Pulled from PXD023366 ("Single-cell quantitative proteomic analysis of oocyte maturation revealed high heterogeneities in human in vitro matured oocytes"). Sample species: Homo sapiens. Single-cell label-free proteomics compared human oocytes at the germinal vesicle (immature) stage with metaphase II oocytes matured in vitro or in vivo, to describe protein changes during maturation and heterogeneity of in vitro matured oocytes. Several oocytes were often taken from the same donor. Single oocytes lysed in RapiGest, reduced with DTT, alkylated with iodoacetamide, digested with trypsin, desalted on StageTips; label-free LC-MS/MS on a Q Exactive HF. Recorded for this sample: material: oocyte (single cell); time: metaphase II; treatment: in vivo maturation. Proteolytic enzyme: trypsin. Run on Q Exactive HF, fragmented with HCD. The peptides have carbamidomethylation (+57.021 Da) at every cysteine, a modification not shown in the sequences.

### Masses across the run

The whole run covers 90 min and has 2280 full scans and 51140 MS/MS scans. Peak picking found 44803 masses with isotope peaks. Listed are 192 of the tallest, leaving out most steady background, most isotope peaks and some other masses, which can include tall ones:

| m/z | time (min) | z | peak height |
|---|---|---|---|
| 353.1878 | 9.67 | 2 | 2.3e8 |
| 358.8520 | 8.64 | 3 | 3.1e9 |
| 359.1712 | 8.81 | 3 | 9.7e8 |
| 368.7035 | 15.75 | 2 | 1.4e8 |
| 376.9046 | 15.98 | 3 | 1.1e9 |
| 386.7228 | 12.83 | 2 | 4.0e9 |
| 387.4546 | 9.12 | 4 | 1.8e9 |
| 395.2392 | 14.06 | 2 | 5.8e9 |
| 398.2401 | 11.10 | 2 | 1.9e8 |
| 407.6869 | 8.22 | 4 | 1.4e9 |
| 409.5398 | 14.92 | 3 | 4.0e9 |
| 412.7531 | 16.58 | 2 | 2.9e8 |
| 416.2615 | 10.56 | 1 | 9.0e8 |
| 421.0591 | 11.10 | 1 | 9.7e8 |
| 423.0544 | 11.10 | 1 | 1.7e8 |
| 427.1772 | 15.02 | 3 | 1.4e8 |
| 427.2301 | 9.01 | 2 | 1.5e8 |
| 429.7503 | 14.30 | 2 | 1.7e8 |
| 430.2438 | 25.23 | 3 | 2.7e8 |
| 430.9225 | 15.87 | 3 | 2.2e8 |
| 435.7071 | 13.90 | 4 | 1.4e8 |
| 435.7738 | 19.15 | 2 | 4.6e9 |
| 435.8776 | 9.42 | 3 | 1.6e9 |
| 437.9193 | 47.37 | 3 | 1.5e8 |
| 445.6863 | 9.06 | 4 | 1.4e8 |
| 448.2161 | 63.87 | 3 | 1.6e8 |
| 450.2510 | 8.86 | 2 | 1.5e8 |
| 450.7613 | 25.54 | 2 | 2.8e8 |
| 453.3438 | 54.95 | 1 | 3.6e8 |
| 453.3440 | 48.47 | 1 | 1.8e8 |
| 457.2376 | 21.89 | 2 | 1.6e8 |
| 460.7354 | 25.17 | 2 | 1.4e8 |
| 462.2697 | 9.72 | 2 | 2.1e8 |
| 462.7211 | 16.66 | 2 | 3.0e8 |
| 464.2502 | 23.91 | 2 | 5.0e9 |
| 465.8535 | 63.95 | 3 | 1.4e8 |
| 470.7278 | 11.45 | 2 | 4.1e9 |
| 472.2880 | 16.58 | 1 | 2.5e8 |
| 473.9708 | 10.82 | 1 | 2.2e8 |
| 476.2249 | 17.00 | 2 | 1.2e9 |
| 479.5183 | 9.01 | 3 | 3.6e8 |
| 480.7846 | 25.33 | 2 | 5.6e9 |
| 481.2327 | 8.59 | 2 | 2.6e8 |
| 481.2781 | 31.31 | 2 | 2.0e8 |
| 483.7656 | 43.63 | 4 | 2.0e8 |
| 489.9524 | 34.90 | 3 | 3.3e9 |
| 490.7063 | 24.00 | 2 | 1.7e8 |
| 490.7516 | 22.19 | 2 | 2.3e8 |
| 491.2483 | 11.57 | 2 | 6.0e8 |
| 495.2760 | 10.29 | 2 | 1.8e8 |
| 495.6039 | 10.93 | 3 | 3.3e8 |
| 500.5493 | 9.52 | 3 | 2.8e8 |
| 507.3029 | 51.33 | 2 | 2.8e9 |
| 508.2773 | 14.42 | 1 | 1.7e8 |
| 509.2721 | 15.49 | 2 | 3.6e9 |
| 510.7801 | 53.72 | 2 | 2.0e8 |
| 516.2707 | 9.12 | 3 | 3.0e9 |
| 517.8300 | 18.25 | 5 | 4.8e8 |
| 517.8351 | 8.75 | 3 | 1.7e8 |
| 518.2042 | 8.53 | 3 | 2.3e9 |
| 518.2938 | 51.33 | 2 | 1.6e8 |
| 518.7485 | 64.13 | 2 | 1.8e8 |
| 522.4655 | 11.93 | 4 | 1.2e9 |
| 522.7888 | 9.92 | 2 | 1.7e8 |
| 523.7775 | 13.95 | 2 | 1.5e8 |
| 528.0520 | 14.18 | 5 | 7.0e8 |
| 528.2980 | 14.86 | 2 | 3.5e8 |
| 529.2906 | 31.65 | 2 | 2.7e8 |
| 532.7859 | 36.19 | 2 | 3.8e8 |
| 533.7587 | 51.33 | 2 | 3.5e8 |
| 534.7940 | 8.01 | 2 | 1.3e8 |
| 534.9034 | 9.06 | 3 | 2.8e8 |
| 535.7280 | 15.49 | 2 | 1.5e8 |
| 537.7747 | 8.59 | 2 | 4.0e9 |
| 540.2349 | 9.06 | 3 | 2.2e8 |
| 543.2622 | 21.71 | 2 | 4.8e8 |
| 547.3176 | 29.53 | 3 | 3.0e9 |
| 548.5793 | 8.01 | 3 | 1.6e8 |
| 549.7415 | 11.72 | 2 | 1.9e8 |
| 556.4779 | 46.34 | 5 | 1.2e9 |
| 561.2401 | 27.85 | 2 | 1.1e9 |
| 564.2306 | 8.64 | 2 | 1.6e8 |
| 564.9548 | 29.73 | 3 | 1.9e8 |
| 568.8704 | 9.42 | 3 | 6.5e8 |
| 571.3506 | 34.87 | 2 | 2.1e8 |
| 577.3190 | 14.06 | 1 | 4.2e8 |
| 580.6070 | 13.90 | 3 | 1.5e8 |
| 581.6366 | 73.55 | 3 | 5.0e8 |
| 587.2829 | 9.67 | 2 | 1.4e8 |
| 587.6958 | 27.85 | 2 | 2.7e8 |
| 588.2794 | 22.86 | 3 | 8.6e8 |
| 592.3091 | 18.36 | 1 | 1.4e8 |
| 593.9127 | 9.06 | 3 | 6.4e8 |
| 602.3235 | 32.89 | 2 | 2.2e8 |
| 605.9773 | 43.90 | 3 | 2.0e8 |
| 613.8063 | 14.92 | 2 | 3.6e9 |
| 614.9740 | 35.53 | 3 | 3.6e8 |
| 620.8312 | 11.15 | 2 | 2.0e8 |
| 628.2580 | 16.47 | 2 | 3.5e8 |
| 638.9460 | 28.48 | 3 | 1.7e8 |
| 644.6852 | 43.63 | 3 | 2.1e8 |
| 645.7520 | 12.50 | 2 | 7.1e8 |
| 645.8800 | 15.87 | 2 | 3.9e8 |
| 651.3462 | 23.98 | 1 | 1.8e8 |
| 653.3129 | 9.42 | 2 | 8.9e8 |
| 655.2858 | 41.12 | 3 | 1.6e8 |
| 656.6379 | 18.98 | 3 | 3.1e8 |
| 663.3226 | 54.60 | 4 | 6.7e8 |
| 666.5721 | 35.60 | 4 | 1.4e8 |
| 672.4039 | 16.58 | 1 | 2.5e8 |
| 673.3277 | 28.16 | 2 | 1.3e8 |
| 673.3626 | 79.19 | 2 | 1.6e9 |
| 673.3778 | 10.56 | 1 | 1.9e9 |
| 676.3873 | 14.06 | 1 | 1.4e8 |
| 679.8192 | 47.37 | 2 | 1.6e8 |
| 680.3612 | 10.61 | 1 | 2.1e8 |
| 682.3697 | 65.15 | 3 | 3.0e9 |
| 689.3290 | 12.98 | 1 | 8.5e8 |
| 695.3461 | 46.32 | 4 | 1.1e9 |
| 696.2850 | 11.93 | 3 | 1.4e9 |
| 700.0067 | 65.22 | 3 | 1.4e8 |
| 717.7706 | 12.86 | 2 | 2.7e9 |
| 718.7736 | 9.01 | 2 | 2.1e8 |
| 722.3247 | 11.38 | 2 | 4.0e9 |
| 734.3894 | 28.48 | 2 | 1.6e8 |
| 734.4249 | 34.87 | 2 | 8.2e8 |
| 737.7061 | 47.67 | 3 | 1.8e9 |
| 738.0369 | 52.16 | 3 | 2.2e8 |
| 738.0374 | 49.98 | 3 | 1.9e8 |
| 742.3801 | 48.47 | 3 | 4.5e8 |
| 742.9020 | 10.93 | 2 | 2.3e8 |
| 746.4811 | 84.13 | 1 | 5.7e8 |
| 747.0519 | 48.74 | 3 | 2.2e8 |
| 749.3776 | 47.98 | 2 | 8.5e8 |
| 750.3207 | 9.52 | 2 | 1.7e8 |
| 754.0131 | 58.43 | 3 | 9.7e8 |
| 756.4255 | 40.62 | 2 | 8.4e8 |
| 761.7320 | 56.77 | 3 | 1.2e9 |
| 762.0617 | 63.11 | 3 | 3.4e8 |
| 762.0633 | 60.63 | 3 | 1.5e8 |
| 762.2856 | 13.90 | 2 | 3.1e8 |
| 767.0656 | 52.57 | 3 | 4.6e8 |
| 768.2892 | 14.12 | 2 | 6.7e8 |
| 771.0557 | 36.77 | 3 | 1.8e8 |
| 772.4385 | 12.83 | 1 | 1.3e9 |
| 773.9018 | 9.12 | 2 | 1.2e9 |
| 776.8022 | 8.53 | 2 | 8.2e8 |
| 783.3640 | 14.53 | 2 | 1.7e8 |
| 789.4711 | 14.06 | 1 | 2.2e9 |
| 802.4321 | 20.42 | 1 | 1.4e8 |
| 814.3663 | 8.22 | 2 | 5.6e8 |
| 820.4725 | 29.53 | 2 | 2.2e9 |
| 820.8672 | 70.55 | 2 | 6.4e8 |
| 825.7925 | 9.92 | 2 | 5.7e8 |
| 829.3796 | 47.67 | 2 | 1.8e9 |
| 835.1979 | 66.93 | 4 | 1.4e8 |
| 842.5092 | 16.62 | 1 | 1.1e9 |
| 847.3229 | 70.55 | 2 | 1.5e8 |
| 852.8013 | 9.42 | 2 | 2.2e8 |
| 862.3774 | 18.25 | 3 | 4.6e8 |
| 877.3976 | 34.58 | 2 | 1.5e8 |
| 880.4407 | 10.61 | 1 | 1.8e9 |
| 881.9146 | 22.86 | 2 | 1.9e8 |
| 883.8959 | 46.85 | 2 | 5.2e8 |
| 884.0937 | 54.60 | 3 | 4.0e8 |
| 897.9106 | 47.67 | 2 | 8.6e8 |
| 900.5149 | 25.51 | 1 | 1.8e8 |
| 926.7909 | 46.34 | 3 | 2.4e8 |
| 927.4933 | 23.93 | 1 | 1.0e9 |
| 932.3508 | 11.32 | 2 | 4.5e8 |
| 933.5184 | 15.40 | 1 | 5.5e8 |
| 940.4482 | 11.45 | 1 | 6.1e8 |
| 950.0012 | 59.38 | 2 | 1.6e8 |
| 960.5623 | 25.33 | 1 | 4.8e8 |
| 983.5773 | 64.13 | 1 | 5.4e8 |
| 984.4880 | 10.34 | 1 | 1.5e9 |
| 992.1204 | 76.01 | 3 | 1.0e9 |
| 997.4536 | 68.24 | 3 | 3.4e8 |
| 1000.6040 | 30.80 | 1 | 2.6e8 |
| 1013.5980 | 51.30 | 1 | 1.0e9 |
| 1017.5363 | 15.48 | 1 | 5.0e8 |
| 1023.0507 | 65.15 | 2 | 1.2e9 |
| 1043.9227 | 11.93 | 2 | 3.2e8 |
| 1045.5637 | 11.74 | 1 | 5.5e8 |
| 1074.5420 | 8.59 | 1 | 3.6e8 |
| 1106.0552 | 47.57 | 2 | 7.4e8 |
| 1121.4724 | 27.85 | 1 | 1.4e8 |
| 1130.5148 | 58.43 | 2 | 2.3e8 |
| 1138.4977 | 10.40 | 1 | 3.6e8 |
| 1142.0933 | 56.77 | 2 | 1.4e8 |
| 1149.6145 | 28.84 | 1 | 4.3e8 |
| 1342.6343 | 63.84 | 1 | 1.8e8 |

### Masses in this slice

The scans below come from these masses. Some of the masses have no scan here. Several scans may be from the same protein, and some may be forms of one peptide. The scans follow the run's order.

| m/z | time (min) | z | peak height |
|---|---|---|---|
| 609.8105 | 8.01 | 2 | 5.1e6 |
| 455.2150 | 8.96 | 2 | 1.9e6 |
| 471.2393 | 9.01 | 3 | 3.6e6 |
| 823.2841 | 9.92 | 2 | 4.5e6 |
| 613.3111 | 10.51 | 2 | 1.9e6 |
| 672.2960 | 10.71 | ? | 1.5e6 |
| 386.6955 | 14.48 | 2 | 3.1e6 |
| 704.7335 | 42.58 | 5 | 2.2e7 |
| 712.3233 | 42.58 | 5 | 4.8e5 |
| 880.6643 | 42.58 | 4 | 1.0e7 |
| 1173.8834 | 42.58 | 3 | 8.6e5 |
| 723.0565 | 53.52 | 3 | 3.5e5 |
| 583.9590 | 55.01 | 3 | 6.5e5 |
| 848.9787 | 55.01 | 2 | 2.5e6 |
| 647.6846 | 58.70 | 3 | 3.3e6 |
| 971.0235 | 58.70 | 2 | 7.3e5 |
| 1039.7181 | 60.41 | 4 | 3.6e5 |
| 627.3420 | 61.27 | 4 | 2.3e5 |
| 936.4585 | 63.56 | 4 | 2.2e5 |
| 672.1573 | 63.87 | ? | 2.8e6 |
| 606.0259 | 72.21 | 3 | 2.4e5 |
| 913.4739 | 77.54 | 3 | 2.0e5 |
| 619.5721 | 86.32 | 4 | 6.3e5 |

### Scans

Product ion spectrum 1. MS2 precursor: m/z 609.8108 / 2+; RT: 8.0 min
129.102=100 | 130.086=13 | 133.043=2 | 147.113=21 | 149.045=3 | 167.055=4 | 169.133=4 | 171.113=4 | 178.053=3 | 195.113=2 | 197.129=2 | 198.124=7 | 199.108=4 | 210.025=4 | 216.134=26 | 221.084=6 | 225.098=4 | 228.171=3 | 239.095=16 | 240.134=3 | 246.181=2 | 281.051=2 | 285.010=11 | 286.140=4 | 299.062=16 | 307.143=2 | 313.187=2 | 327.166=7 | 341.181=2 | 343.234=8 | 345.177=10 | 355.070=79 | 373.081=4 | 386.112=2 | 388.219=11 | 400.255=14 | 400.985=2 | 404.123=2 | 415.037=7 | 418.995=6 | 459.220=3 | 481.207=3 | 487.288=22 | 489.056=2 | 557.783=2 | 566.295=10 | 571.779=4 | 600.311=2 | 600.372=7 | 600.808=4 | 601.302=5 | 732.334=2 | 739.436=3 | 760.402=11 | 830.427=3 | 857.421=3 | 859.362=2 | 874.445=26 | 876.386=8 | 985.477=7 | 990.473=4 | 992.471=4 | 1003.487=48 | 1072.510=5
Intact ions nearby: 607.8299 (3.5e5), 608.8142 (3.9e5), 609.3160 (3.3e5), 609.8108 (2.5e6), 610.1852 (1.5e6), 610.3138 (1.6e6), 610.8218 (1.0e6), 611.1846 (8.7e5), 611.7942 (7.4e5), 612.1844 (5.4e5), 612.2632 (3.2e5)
Potential peptides:
* SKENCISGPVK	99%
Marked peaks:
y1-H2O 129.102
y1-NH3 130.086
immonium C(cam) 133.043
y1 147.113
internal PV-CO 169.133
internal PV 197.129
b2-H2O 198.124
b2-NH3 199.108
b2 216.134
y2-H2O 228.171
y2 246.181
b3-H2O 327.166
internal SGPV 341.181
y3 343.234
b3 345.177
internal ENC-H2O 386.112
y4 400.255
internal ENC 404.123
b4 459.220
y5 487.288
y10-NH3++ 557.783
y10++ 566.295
y6 600.372
parent-H2O++ 600.808
parent-NH3++ 601.302
b6 732.334
y7 760.402
y8-NH3 857.421
b8-NH3 859.362
y8 874.445
b8 876.386
y9-H2O 985.477
y9 1003.487
b10 1072.510

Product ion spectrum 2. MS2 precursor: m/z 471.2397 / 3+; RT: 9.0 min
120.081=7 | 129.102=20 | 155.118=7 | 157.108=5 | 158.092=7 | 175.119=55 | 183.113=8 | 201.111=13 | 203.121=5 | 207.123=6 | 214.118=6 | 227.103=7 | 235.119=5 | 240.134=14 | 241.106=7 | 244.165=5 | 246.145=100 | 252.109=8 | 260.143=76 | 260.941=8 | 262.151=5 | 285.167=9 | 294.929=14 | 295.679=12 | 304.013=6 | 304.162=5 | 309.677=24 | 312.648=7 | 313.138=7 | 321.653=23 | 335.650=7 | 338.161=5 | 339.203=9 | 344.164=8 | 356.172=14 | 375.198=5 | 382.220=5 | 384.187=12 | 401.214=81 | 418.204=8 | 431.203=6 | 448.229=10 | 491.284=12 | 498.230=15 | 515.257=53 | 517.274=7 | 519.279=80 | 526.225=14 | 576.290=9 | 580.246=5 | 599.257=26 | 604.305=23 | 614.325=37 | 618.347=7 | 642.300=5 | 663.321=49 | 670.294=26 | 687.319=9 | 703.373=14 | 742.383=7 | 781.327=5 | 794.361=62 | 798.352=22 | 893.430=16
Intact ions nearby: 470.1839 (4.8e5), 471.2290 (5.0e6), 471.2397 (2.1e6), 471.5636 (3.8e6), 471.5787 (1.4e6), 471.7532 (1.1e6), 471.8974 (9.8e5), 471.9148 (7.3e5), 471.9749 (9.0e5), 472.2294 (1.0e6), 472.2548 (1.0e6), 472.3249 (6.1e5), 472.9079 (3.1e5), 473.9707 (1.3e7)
Potential peptides:
* RQPHVMSQWSR	99%
Marked peaks:
y1-H2O 157.108
y1-NH3 158.092
y1 175.119
b4++ 260.143
y2 262.151
b2 285.167
b5++ 309.677
b6++ 375.198
b3 382.220
y3-NH3 431.203
y3 448.229
a4 491.284
b4 519.279
y4 576.290
b5 618.347
y5 663.321
y6 794.361
y7 893.430

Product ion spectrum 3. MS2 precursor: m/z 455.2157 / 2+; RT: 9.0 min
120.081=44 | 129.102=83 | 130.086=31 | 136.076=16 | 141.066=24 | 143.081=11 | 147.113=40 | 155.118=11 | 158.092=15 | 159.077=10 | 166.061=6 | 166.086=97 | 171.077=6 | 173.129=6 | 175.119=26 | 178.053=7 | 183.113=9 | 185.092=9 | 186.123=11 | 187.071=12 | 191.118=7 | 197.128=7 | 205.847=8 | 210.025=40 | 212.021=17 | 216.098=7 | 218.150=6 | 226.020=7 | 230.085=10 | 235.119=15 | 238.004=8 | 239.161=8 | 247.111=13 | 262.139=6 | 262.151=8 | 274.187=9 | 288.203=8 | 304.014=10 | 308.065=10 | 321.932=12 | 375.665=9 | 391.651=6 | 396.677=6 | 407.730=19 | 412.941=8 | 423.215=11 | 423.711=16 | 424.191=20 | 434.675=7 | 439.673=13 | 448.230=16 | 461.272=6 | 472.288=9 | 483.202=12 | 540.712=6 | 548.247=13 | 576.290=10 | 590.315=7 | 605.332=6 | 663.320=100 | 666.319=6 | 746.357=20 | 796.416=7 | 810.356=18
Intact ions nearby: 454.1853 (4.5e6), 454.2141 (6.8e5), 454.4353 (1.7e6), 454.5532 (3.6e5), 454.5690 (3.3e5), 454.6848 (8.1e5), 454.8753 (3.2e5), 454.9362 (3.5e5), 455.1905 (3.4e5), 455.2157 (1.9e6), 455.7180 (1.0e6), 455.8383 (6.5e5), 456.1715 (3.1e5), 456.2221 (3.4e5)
Compared with scan 2, this peptide measures about 502.28 Da lighter. Recurring here: that scan's y1, y2, y3, y4 and y5.
Potential peptides:
* VM[Oxidation]SQWSR	99%
Marked peaks:
y1-NH3 158.092
y1 175.119
b2-CH4SO 183.113
b2 247.111
y2 262.151
y6-H2O++ 396.677
parent-CH4SO++ 423.215
y3 448.230
y4 576.290
y5 663.320
y6-CH4SO 746.357
y6 810.356

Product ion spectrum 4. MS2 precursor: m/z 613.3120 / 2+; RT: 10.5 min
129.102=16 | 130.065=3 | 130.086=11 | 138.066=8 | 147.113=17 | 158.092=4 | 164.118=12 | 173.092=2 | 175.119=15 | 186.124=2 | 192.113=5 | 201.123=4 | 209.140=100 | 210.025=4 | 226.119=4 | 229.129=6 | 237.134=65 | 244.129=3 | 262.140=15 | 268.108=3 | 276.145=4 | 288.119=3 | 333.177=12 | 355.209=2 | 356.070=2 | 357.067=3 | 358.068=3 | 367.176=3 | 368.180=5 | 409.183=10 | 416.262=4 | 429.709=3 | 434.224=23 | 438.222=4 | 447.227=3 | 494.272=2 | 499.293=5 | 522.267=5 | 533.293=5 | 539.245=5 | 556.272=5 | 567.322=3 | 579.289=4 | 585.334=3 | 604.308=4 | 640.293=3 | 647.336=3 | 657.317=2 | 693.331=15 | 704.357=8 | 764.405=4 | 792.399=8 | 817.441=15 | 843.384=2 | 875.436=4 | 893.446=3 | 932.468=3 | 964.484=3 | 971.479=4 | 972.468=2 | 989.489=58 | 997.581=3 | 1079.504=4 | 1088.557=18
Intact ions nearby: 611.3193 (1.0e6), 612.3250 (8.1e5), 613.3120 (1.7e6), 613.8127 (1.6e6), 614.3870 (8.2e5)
Potential peptides:
* HVGDLGNVTADK	99%
Marked peaks:
y1-H2O 129.102
y1-NH3 130.086
y1 147.113
internal TA 173.092
internal VT 201.123
a2 209.140
b2 237.134
y2-H2O 244.129
y2 262.140
b3-H2O 276.145
internal TAD 288.119
y3 333.177
b4 409.183
y4 434.224
b9-H2O++ 438.222
b9++ 447.227
a5 494.272
b5 522.267
y5 533.293
b6 579.289
parent-H2O++ 604.308
y6 647.336
b7 693.331
y7 704.357
a8 764.405
b8 792.399
y8 817.441
b9-H2O 875.436
b9 893.446
y9 932.468
b10 964.484
y10-H2O 971.479
y10-NH3 972.468
y10 989.489
b11 1079.504
y11 1088.557

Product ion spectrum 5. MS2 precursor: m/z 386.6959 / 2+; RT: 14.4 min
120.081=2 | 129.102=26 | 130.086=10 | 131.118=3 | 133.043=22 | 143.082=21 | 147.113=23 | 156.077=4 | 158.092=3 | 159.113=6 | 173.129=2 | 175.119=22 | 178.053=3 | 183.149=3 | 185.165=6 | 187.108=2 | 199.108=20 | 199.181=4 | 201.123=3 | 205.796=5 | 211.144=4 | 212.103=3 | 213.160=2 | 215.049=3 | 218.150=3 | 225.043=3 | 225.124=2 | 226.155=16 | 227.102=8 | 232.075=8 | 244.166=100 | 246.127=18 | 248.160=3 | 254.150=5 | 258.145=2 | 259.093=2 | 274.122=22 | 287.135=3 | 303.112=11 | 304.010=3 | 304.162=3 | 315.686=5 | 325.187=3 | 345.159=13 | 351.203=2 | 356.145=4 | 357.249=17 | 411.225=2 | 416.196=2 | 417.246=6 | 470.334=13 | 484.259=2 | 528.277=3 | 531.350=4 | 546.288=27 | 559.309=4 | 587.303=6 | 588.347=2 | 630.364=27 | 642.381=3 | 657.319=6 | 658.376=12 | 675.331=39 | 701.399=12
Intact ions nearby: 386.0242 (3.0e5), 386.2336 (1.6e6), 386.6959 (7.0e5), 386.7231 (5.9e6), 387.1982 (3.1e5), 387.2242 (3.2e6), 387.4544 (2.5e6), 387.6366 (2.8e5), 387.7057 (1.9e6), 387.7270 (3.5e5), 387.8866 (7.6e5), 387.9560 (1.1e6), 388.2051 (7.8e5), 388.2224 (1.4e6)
Potential peptides: no peptide assigned
Several fragments fit a peptide of similar m/z: AACLLPK, 2+, precursor 386.72. Ions: b2 143.082, y1 147.113, y2 244.166, b3 303.112, y3 357.249, b4 416.196, y4 470.334, y5 630.364, y6 701.399

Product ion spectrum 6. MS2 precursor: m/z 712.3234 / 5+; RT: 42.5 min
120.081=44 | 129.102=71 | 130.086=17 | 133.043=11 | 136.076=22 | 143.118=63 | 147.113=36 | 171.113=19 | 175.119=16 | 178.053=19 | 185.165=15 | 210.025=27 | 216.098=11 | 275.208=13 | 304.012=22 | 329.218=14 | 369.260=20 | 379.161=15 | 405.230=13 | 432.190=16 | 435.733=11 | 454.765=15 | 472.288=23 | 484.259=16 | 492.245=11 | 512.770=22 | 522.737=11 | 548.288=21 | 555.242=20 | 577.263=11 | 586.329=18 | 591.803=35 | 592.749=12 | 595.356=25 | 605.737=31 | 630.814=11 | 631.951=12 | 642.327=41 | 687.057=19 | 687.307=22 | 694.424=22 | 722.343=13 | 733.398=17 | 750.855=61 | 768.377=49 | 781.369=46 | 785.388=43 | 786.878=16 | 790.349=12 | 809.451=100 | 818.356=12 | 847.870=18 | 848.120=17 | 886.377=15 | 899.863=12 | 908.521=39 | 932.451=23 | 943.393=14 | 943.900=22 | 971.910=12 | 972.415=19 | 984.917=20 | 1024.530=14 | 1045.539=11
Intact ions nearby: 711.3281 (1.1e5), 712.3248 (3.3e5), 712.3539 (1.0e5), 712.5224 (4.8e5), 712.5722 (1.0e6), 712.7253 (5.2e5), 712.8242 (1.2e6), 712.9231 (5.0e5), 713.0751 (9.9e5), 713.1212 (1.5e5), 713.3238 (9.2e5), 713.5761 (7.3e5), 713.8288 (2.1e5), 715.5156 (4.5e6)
Potential peptides:
* GLTEGLHGFHVHEFGDNTAGCTSAGPHFNPLSR plus a potassium ion in place of a proton (+37.956 Da), site not determined	90%
Marked peaks:
immonium F 120.081
immonium C(cam) 133.043
a2 143.118
b2 171.113
y1 175.119
internal SAG 216.098
y7++ 435.733
y4 472.288
y8++ 484.259
y9++ 512.770
y10++ 548.288
y5 586.329
y11++ 591.803
y12++ 642.327
y13++ 722.343
y6 733.398
y14++ 750.855
b16++ 886.377
b18-H2O++ 984.917
y9 1024.530

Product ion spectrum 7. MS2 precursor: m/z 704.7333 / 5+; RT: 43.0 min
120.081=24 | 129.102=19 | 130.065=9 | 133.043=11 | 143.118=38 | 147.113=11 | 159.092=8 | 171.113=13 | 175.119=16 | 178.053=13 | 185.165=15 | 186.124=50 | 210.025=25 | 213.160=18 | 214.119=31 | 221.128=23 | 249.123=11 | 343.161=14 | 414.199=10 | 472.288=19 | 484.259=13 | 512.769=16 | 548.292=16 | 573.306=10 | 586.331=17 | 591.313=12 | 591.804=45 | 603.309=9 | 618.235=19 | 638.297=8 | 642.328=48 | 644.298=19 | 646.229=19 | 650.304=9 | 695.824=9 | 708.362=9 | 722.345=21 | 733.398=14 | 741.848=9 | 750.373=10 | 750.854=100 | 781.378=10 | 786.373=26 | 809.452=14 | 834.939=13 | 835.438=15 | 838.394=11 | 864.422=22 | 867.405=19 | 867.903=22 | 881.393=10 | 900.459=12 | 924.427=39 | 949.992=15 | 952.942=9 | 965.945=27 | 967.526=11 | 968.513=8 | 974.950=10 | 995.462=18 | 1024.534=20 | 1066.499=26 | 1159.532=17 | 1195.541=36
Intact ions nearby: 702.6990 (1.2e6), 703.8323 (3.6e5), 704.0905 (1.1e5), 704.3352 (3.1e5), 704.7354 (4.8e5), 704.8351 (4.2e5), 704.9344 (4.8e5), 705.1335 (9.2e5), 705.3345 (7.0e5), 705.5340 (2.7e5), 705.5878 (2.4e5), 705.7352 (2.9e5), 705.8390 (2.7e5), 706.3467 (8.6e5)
Against scan 6, the neutral mass is about 37.95 Da lighter. Shared peaks include that scan's y8++, y9, y9++, y10++, y11++, y12++, y13++ and y14++. Shifted by that mass, divided by the ion's charge: that scan's b16++ to 867.405.
Potential peptides:
* GLTEGLHGFHVHEFGDNTAGCTSAGPHFNPLSR	99%
Marked peaks:
immonium F 120.081
immonium C(cam) 133.043
a2 143.118
b2 171.113
y1 175.119
y4 472.288
y8++ 484.259
y9++ 512.769
y10++ 548.292
y5 586.331
y11++ 591.804
y12++ 642.328
b18+++ 650.304
b7 708.362
y13++ 722.345
y6 733.398
y14-H2O++ 741.848
y14++ 750.854
b14++ 781.378
y15++ 786.373
b16++ 867.405
b16++ 13C 867.903
b17++ 924.427
b18-H2O++ 965.945
b18++ 974.950
y9 1024.534

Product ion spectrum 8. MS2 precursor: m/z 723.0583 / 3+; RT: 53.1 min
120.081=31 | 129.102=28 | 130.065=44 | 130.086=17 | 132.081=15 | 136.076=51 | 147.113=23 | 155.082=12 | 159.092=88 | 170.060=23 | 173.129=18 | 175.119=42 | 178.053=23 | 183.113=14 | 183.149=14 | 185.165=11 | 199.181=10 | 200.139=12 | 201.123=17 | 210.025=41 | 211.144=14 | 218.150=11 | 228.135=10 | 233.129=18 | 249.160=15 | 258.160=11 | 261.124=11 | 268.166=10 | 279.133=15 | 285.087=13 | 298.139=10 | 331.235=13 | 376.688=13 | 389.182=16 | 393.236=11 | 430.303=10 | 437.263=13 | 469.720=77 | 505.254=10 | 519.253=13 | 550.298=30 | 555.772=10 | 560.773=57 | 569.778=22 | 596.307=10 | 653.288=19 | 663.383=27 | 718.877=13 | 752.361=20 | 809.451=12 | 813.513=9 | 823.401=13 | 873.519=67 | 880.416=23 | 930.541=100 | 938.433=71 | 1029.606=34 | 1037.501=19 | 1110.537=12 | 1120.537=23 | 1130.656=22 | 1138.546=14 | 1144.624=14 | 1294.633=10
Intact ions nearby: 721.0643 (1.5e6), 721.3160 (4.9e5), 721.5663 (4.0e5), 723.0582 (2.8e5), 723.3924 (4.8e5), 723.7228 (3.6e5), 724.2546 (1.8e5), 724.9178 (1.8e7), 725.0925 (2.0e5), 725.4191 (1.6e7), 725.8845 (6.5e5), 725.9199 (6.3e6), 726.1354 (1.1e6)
Potential peptides:
* RHVTEEADVTVGPLIFLDR	99%
Marked peaks:
immonium F 120.081
internal GP 155.082
internal VT-CO 173.129
y1 175.119
internal VT-H2O 183.113
internal PL-CO 183.149
internal VT 201.123
internal PL 211.144
internal GPL 268.166
b6++ 376.688
b3 393.236
y7++ 437.263
b8++ 469.720
b9++ 519.253
y4 550.298
b10-H2O++ 560.773
b10++ 569.778
y5 663.383
b6 752.361
b7 823.401
y7 873.519
y8 930.541
b8 938.433
y9 1029.606
b9 1037.501
b10-H2O 1120.537
y10 1130.656
b10 1138.546
b12 1294.633

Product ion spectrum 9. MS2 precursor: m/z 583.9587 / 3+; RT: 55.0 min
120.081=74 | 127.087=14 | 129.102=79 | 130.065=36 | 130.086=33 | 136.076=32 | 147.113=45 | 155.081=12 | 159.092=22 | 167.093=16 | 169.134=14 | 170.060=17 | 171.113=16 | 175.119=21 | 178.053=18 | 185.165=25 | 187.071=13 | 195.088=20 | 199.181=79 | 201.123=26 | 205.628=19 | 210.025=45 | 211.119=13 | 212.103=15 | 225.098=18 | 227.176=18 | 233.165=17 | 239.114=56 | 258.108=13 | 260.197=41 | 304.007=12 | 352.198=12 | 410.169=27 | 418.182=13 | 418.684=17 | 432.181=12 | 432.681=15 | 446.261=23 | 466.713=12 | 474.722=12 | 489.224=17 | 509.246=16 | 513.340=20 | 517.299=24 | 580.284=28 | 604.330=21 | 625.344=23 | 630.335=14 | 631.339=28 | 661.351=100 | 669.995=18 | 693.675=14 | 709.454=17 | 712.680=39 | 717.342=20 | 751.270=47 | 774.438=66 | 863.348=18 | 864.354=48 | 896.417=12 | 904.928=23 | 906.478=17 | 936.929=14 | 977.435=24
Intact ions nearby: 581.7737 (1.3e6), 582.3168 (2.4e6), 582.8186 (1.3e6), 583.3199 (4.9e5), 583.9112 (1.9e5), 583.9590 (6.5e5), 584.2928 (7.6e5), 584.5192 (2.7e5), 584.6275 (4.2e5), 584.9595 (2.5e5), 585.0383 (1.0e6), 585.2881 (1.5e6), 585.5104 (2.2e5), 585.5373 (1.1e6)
Potential peptides:
* DIKPENLLLGSAGELK plus an iron(III) ion in place of three protons (+52.911 Da), site not determined	90%
Marked peaks:
y1-H2O 129.102
y1-NH3 130.086
y1 147.113
a2 201.123
internal AGE 258.108
y2 260.197
b7++ 432.181
y4 446.261
y5 517.299
y6 604.330
y7 661.351
y8 774.438
b7 863.348

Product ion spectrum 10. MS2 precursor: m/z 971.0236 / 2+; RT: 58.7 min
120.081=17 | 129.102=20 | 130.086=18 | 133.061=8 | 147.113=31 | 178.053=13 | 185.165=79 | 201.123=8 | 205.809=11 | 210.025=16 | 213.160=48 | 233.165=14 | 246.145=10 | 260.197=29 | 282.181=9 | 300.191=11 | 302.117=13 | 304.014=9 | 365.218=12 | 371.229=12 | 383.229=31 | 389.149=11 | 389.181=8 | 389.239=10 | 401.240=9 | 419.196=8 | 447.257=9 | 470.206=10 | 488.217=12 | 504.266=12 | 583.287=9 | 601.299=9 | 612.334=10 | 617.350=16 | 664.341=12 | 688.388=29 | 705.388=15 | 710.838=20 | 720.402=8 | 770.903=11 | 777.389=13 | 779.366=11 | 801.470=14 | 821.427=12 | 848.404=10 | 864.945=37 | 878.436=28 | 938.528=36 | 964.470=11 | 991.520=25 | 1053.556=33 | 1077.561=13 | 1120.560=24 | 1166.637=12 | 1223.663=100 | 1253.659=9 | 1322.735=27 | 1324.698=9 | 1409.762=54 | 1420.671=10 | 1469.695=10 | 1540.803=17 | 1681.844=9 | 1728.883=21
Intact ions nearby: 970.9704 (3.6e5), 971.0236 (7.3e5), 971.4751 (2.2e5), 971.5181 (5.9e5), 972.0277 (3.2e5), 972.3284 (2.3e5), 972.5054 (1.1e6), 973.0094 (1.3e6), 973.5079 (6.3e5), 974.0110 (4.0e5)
Potential peptides:
* VISTMSVGIDHLALDEIK	99%
Marked peaks:
y1-H2O 129.102
y1-NH3 130.086
y1 147.113
a2 185.165
internal IS 201.123
b2 213.160
y2 260.197
b3-H2O 282.181
b3 300.191
y3-H2O 371.229
b4-H2O 383.229
y3 389.239
b4 401.240
internal TMSV 419.196
y4 504.266
b6-H2O 601.299
y11++ 612.334
y5 617.350
y6 688.388
y13++ 705.388
y14++ 770.903
y7 801.470
y15++ 821.427
y16++ 864.945
y8 938.528
y9 1053.556
y10 1166.637
y11 1223.663
b12 1253.659
y12 1322.735
b13 1324.698
y13 1409.762
y14 1540.803
b16 1681.844
y16 1728.883

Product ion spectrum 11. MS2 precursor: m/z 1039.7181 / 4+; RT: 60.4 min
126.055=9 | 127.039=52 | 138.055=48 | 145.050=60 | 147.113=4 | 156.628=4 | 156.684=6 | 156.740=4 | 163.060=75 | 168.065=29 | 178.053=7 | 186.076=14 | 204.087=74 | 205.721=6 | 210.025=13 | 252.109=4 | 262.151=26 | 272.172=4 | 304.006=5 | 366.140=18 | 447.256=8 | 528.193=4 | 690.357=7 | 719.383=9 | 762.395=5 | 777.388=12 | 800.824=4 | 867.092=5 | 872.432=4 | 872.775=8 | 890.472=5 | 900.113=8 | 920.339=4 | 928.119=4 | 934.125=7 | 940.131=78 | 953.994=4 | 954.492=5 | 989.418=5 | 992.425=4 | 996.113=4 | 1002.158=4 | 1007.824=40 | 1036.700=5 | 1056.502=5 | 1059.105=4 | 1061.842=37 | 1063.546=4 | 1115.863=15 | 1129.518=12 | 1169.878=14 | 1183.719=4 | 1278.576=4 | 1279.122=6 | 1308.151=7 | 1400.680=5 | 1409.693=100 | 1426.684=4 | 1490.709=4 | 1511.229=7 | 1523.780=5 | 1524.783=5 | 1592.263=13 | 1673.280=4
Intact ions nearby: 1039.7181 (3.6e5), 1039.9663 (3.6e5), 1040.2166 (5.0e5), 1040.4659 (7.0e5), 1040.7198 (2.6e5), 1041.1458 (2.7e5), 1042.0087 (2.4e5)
Potential peptides: no peptide assigned

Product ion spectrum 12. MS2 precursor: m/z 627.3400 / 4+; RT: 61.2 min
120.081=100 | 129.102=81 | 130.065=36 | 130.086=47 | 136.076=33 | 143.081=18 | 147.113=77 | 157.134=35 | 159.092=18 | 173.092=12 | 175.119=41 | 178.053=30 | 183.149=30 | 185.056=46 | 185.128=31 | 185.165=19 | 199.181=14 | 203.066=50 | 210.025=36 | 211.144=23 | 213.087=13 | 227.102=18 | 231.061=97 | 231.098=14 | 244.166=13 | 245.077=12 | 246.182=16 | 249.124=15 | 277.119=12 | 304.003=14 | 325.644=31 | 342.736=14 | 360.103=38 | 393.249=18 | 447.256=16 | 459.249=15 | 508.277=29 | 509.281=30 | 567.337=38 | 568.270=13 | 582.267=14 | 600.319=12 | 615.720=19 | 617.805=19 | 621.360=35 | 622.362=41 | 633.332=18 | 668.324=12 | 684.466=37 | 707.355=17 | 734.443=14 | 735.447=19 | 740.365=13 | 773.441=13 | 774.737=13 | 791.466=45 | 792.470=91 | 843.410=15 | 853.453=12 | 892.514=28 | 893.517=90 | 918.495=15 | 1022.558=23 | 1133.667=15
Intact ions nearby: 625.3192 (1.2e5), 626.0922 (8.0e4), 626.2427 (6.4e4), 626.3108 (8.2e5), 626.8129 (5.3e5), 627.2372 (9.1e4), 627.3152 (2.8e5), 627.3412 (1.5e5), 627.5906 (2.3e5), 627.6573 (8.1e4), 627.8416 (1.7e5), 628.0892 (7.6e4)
Potential peptides:
* IAAAGLDVTSPEPLPTNHPLLTLK with a potassium ion in place of a proton (+37.956 Da); the site is not settled	40%
Marked peaks:
y1-H2O 129.102
y1-NH3 130.086
y1 147.113
a2 157.134
b2 185.128
y6++ 342.736
y10++ 567.337
y6 684.466
y22+++ 774.737
y10 1133.667

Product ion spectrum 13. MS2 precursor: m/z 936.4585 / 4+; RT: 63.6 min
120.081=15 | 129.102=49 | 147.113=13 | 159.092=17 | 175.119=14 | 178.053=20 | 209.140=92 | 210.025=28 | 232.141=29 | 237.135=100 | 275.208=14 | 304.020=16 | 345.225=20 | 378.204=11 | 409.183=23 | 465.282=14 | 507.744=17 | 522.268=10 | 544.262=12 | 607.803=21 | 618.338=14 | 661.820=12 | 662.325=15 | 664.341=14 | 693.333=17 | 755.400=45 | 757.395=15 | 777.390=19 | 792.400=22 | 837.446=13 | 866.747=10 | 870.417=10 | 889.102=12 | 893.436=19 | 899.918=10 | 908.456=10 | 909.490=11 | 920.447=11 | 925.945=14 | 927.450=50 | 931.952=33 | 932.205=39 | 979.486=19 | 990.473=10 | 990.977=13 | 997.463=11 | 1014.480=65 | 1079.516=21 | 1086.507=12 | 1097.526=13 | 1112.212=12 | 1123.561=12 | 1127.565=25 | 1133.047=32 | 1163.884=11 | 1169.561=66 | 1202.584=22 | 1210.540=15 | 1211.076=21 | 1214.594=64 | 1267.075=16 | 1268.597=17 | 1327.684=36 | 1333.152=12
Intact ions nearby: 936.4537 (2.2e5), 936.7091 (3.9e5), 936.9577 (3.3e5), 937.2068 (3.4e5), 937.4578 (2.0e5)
Against scan 4, this peptide measures about 2517.20 Da heavier. The peaks in common include scan 4's b2, b4, b5, b7, b8 and b11.
Potential peptides:
* HVGDLGNVTADKDGVADVSIEDSVISLSGDHCIIGR with a sodium ion in place of a proton (+21.982 Da) (unlocalised)	90%
Marked peaks:
y1 175.119
a2 209.140
y2 232.141
b2 237.135
y3 345.225
y6++ 378.204
b4 409.183
y9++ 507.744
b5 522.268
y11++ 607.803
y5 618.338
b13++ 661.820
b13++ 13C 662.325
y12++ 664.341
b7 693.333
y6 755.400
y14++ 757.395
b8 792.400
y7 870.417
b19++ 925.945
y8 927.450
parent-H2O++++ 931.952
parent-NH3++++ 932.205
y18++ 990.473
y18++ 13C 990.977
y9-NH3 997.463
y9 1014.480
b11 1079.516
y20++ 1097.526
y32+++ 1112.212
y10 1127.565
y21++ 1133.047
y34+++ 1169.561
y35+++ 1202.584
y23++ 1211.076
y11 1214.594
y24++ 1268.597
y12 1327.684

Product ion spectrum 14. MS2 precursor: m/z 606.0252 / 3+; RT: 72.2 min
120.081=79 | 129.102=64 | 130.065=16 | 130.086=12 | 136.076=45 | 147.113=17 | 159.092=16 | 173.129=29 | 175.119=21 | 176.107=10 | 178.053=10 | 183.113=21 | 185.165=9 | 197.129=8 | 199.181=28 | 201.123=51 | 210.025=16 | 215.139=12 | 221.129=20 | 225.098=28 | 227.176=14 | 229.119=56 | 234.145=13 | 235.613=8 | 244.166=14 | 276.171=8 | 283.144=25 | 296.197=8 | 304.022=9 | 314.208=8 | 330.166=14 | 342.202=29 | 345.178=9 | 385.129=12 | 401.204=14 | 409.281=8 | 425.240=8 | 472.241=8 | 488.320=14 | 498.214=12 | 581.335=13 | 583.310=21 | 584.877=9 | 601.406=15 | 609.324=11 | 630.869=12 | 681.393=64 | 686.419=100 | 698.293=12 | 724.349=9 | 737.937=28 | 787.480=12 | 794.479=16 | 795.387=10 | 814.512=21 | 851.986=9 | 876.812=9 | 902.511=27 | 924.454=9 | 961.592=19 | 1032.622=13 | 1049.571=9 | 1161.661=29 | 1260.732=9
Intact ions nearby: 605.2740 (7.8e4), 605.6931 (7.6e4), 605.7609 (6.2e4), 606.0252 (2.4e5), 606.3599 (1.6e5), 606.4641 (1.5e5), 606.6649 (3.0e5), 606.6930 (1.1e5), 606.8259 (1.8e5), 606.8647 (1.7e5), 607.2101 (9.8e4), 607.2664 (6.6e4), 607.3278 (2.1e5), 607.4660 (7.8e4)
Potential peptides:
* LDLITVEAFKPILSTR	99%
Marked peaks:
immonium F 120.081
y1 175.119
internal IT-H2O 197.129
internal LI-CO 199.181
a2 201.123
internal IT 215.139
internal LI 227.176
b2 229.119
internal FK 276.171
a3 314.208
internal TVE 330.166
b3 342.202
internal TVEA 401.204
y10++ 581.335
y11++ 630.869
y12++ 681.393
y6 686.419
y13++ 737.937
y14++ 794.479
y7 814.512
y15++ 851.986
y8 961.592
y9 1032.622
y10 1161.661
y11 1260.732

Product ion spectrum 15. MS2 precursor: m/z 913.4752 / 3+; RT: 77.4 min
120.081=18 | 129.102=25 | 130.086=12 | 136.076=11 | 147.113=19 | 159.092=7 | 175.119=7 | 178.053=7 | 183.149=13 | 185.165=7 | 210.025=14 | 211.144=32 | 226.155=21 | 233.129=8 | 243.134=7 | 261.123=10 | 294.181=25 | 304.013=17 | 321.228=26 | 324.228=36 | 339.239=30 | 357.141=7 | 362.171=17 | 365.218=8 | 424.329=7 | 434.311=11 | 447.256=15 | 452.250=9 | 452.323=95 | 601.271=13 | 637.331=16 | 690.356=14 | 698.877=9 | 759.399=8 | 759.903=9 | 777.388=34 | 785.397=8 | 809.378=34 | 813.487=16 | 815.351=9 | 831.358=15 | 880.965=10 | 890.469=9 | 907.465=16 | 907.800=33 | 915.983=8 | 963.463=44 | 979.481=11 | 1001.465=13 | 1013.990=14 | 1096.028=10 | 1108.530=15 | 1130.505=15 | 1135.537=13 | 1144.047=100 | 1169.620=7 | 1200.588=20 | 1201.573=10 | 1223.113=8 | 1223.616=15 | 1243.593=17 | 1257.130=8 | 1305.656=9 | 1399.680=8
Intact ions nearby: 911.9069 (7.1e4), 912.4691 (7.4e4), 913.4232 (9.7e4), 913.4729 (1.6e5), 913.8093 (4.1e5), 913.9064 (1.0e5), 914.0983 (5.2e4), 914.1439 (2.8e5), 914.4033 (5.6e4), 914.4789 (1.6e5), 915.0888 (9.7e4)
Potential peptides:
* KPLLPYTPGSDVAGVIEAVGDNASAFK + a sodium ion in place of a proton (+21.982 Da) (site open)	90%
Marked peaks:
immonium F 120.081
y1-H2O 129.102
y1-NH3 130.086
immonium Y 136.076
y1 147.113
internal PL-CO 183.149
internal PL 211.144
b2 226.155
internal PY-CO 233.129
internal IE 243.134
internal PY 261.123
y2 294.181
b3-H2O 321.228
internal PLL 324.228
b3 339.239
internal PGSD 357.141
internal PYT 362.171
y3 365.218
a4 424.329
b4-H2O 434.311
b8-NH3++ 447.256
y4 452.250
b4 452.323
y6 637.331
b14++ 698.877
y16++ 785.397
b7 813.487
y8 831.358
parent-H2O+++ 907.465
parent-NH3+++ 907.800
y20++ 963.463
y10 1001.465
y21++ 1013.990
y11 1130.505
y23-NH3++ 1135.537
y23++ 1144.047
b11 1169.620
y24++ 1200.588
b25++ 1223.113
b25++ 13C 1223.616
y12 1243.593
y25++ 1257.130
y26++ 1305.656
y14 1399.680

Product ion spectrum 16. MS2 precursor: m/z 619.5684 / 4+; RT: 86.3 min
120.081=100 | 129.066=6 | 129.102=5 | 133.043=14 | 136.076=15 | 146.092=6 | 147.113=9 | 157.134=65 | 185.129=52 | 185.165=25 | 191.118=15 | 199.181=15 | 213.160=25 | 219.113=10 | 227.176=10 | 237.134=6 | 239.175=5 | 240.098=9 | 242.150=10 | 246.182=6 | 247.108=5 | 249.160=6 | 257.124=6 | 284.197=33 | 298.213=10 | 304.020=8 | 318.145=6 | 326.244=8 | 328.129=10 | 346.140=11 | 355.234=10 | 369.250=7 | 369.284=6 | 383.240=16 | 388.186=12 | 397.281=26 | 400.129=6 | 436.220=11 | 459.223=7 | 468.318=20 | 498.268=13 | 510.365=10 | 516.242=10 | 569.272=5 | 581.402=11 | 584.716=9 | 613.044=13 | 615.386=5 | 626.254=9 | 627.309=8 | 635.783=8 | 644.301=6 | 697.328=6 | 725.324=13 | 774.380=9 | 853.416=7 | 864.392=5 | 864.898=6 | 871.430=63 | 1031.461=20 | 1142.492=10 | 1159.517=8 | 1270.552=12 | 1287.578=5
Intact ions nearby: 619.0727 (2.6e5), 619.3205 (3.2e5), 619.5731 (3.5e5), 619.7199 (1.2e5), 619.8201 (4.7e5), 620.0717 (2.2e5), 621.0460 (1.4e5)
Potential peptides: no peptide assigned

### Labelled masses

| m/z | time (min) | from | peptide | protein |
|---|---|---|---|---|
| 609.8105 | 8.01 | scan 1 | SKENCISGPVK | AURKA |
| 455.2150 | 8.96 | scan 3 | VM[Oxidation]SQWSR | ZP3 |
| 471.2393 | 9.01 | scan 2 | RQPHVMSQWSR | ZP3 |
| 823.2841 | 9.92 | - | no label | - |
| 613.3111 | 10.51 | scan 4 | HVGDLGNVTADK | SOD1 |
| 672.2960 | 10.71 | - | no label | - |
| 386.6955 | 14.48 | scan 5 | no label | - |
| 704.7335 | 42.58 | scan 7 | GLTEGLHGFHVHEFGDNTAGCTSAGPHFNPLSR | SOD1 |
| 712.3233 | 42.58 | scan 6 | GLTEGLHGFHVHEFGDNTAGCTSAGPHFNPLSR with a potassium ion in place of a proton (+37.956 Da); the site is not settled | SOD1 |
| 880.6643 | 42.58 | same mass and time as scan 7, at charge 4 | GLTEGLHGFHVHEFGDNTAGCTSAGPHFNPLSR | SOD1 |
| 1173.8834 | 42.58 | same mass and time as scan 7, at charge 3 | GLTEGLHGFHVHEFGDNTAGCTSAGPHFNPLSR | SOD1 |
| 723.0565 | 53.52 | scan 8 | RHVTEEADVTVGPLIFLDR | ZP3 |
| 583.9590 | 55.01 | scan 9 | DIKPENLLLGSAGELK and an iron(III) ion in place of three protons (+52.911 Da), position not fixed by the fragments | AURKA |
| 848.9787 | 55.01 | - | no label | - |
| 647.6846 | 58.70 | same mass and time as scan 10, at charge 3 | VISTMSVGIDHLALDEIK | GRHPR |
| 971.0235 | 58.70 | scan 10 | VISTMSVGIDHLALDEIK | GRHPR |
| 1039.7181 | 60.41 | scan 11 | no label | - |
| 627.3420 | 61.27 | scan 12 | IAAAGLDVTSPEPLPTNHPLLTLK plus a potassium ion in place of a proton (+37.956 Da), site not determined (only a guess) | GRHPR, if the peptide is right |
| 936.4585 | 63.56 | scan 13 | HVGDLGNVTADKDGVADVSIEDSVISLSGDHCIIGR + a sodium ion in place of a proton (+21.982 Da) (site open) | SOD1 |
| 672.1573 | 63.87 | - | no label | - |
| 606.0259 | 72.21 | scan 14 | LDLITVEAFKPILSTR | PSMG1 |
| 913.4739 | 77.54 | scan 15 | KPLLPYTPGSDVAGVIEAVGDNASAFK plus a sodium ion in place of a proton (+21.982 Da), site not determined | CRYZ |
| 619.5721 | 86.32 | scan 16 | no label | - |

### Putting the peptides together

- Scans 1 and 9: 2 peptides of Aurora kinase A (AURKA, O14965). These scans cover residues 4-14 and 256-271 of its 403 residues.
- Scans 2, 3 and 8: 3 peptides of Zona pellucida sperm-binding protein 3 (ZP3, P21754). These scans cover residues 335-345 and 352-370 of its 424 residues.
- Scans 4, 6, 7 and 13: 3 peptides of Superoxide dismutase [Cu-Zn] (SOD1, P00441). These scans cover residues 38-70 and 81-116 of its 154 residues.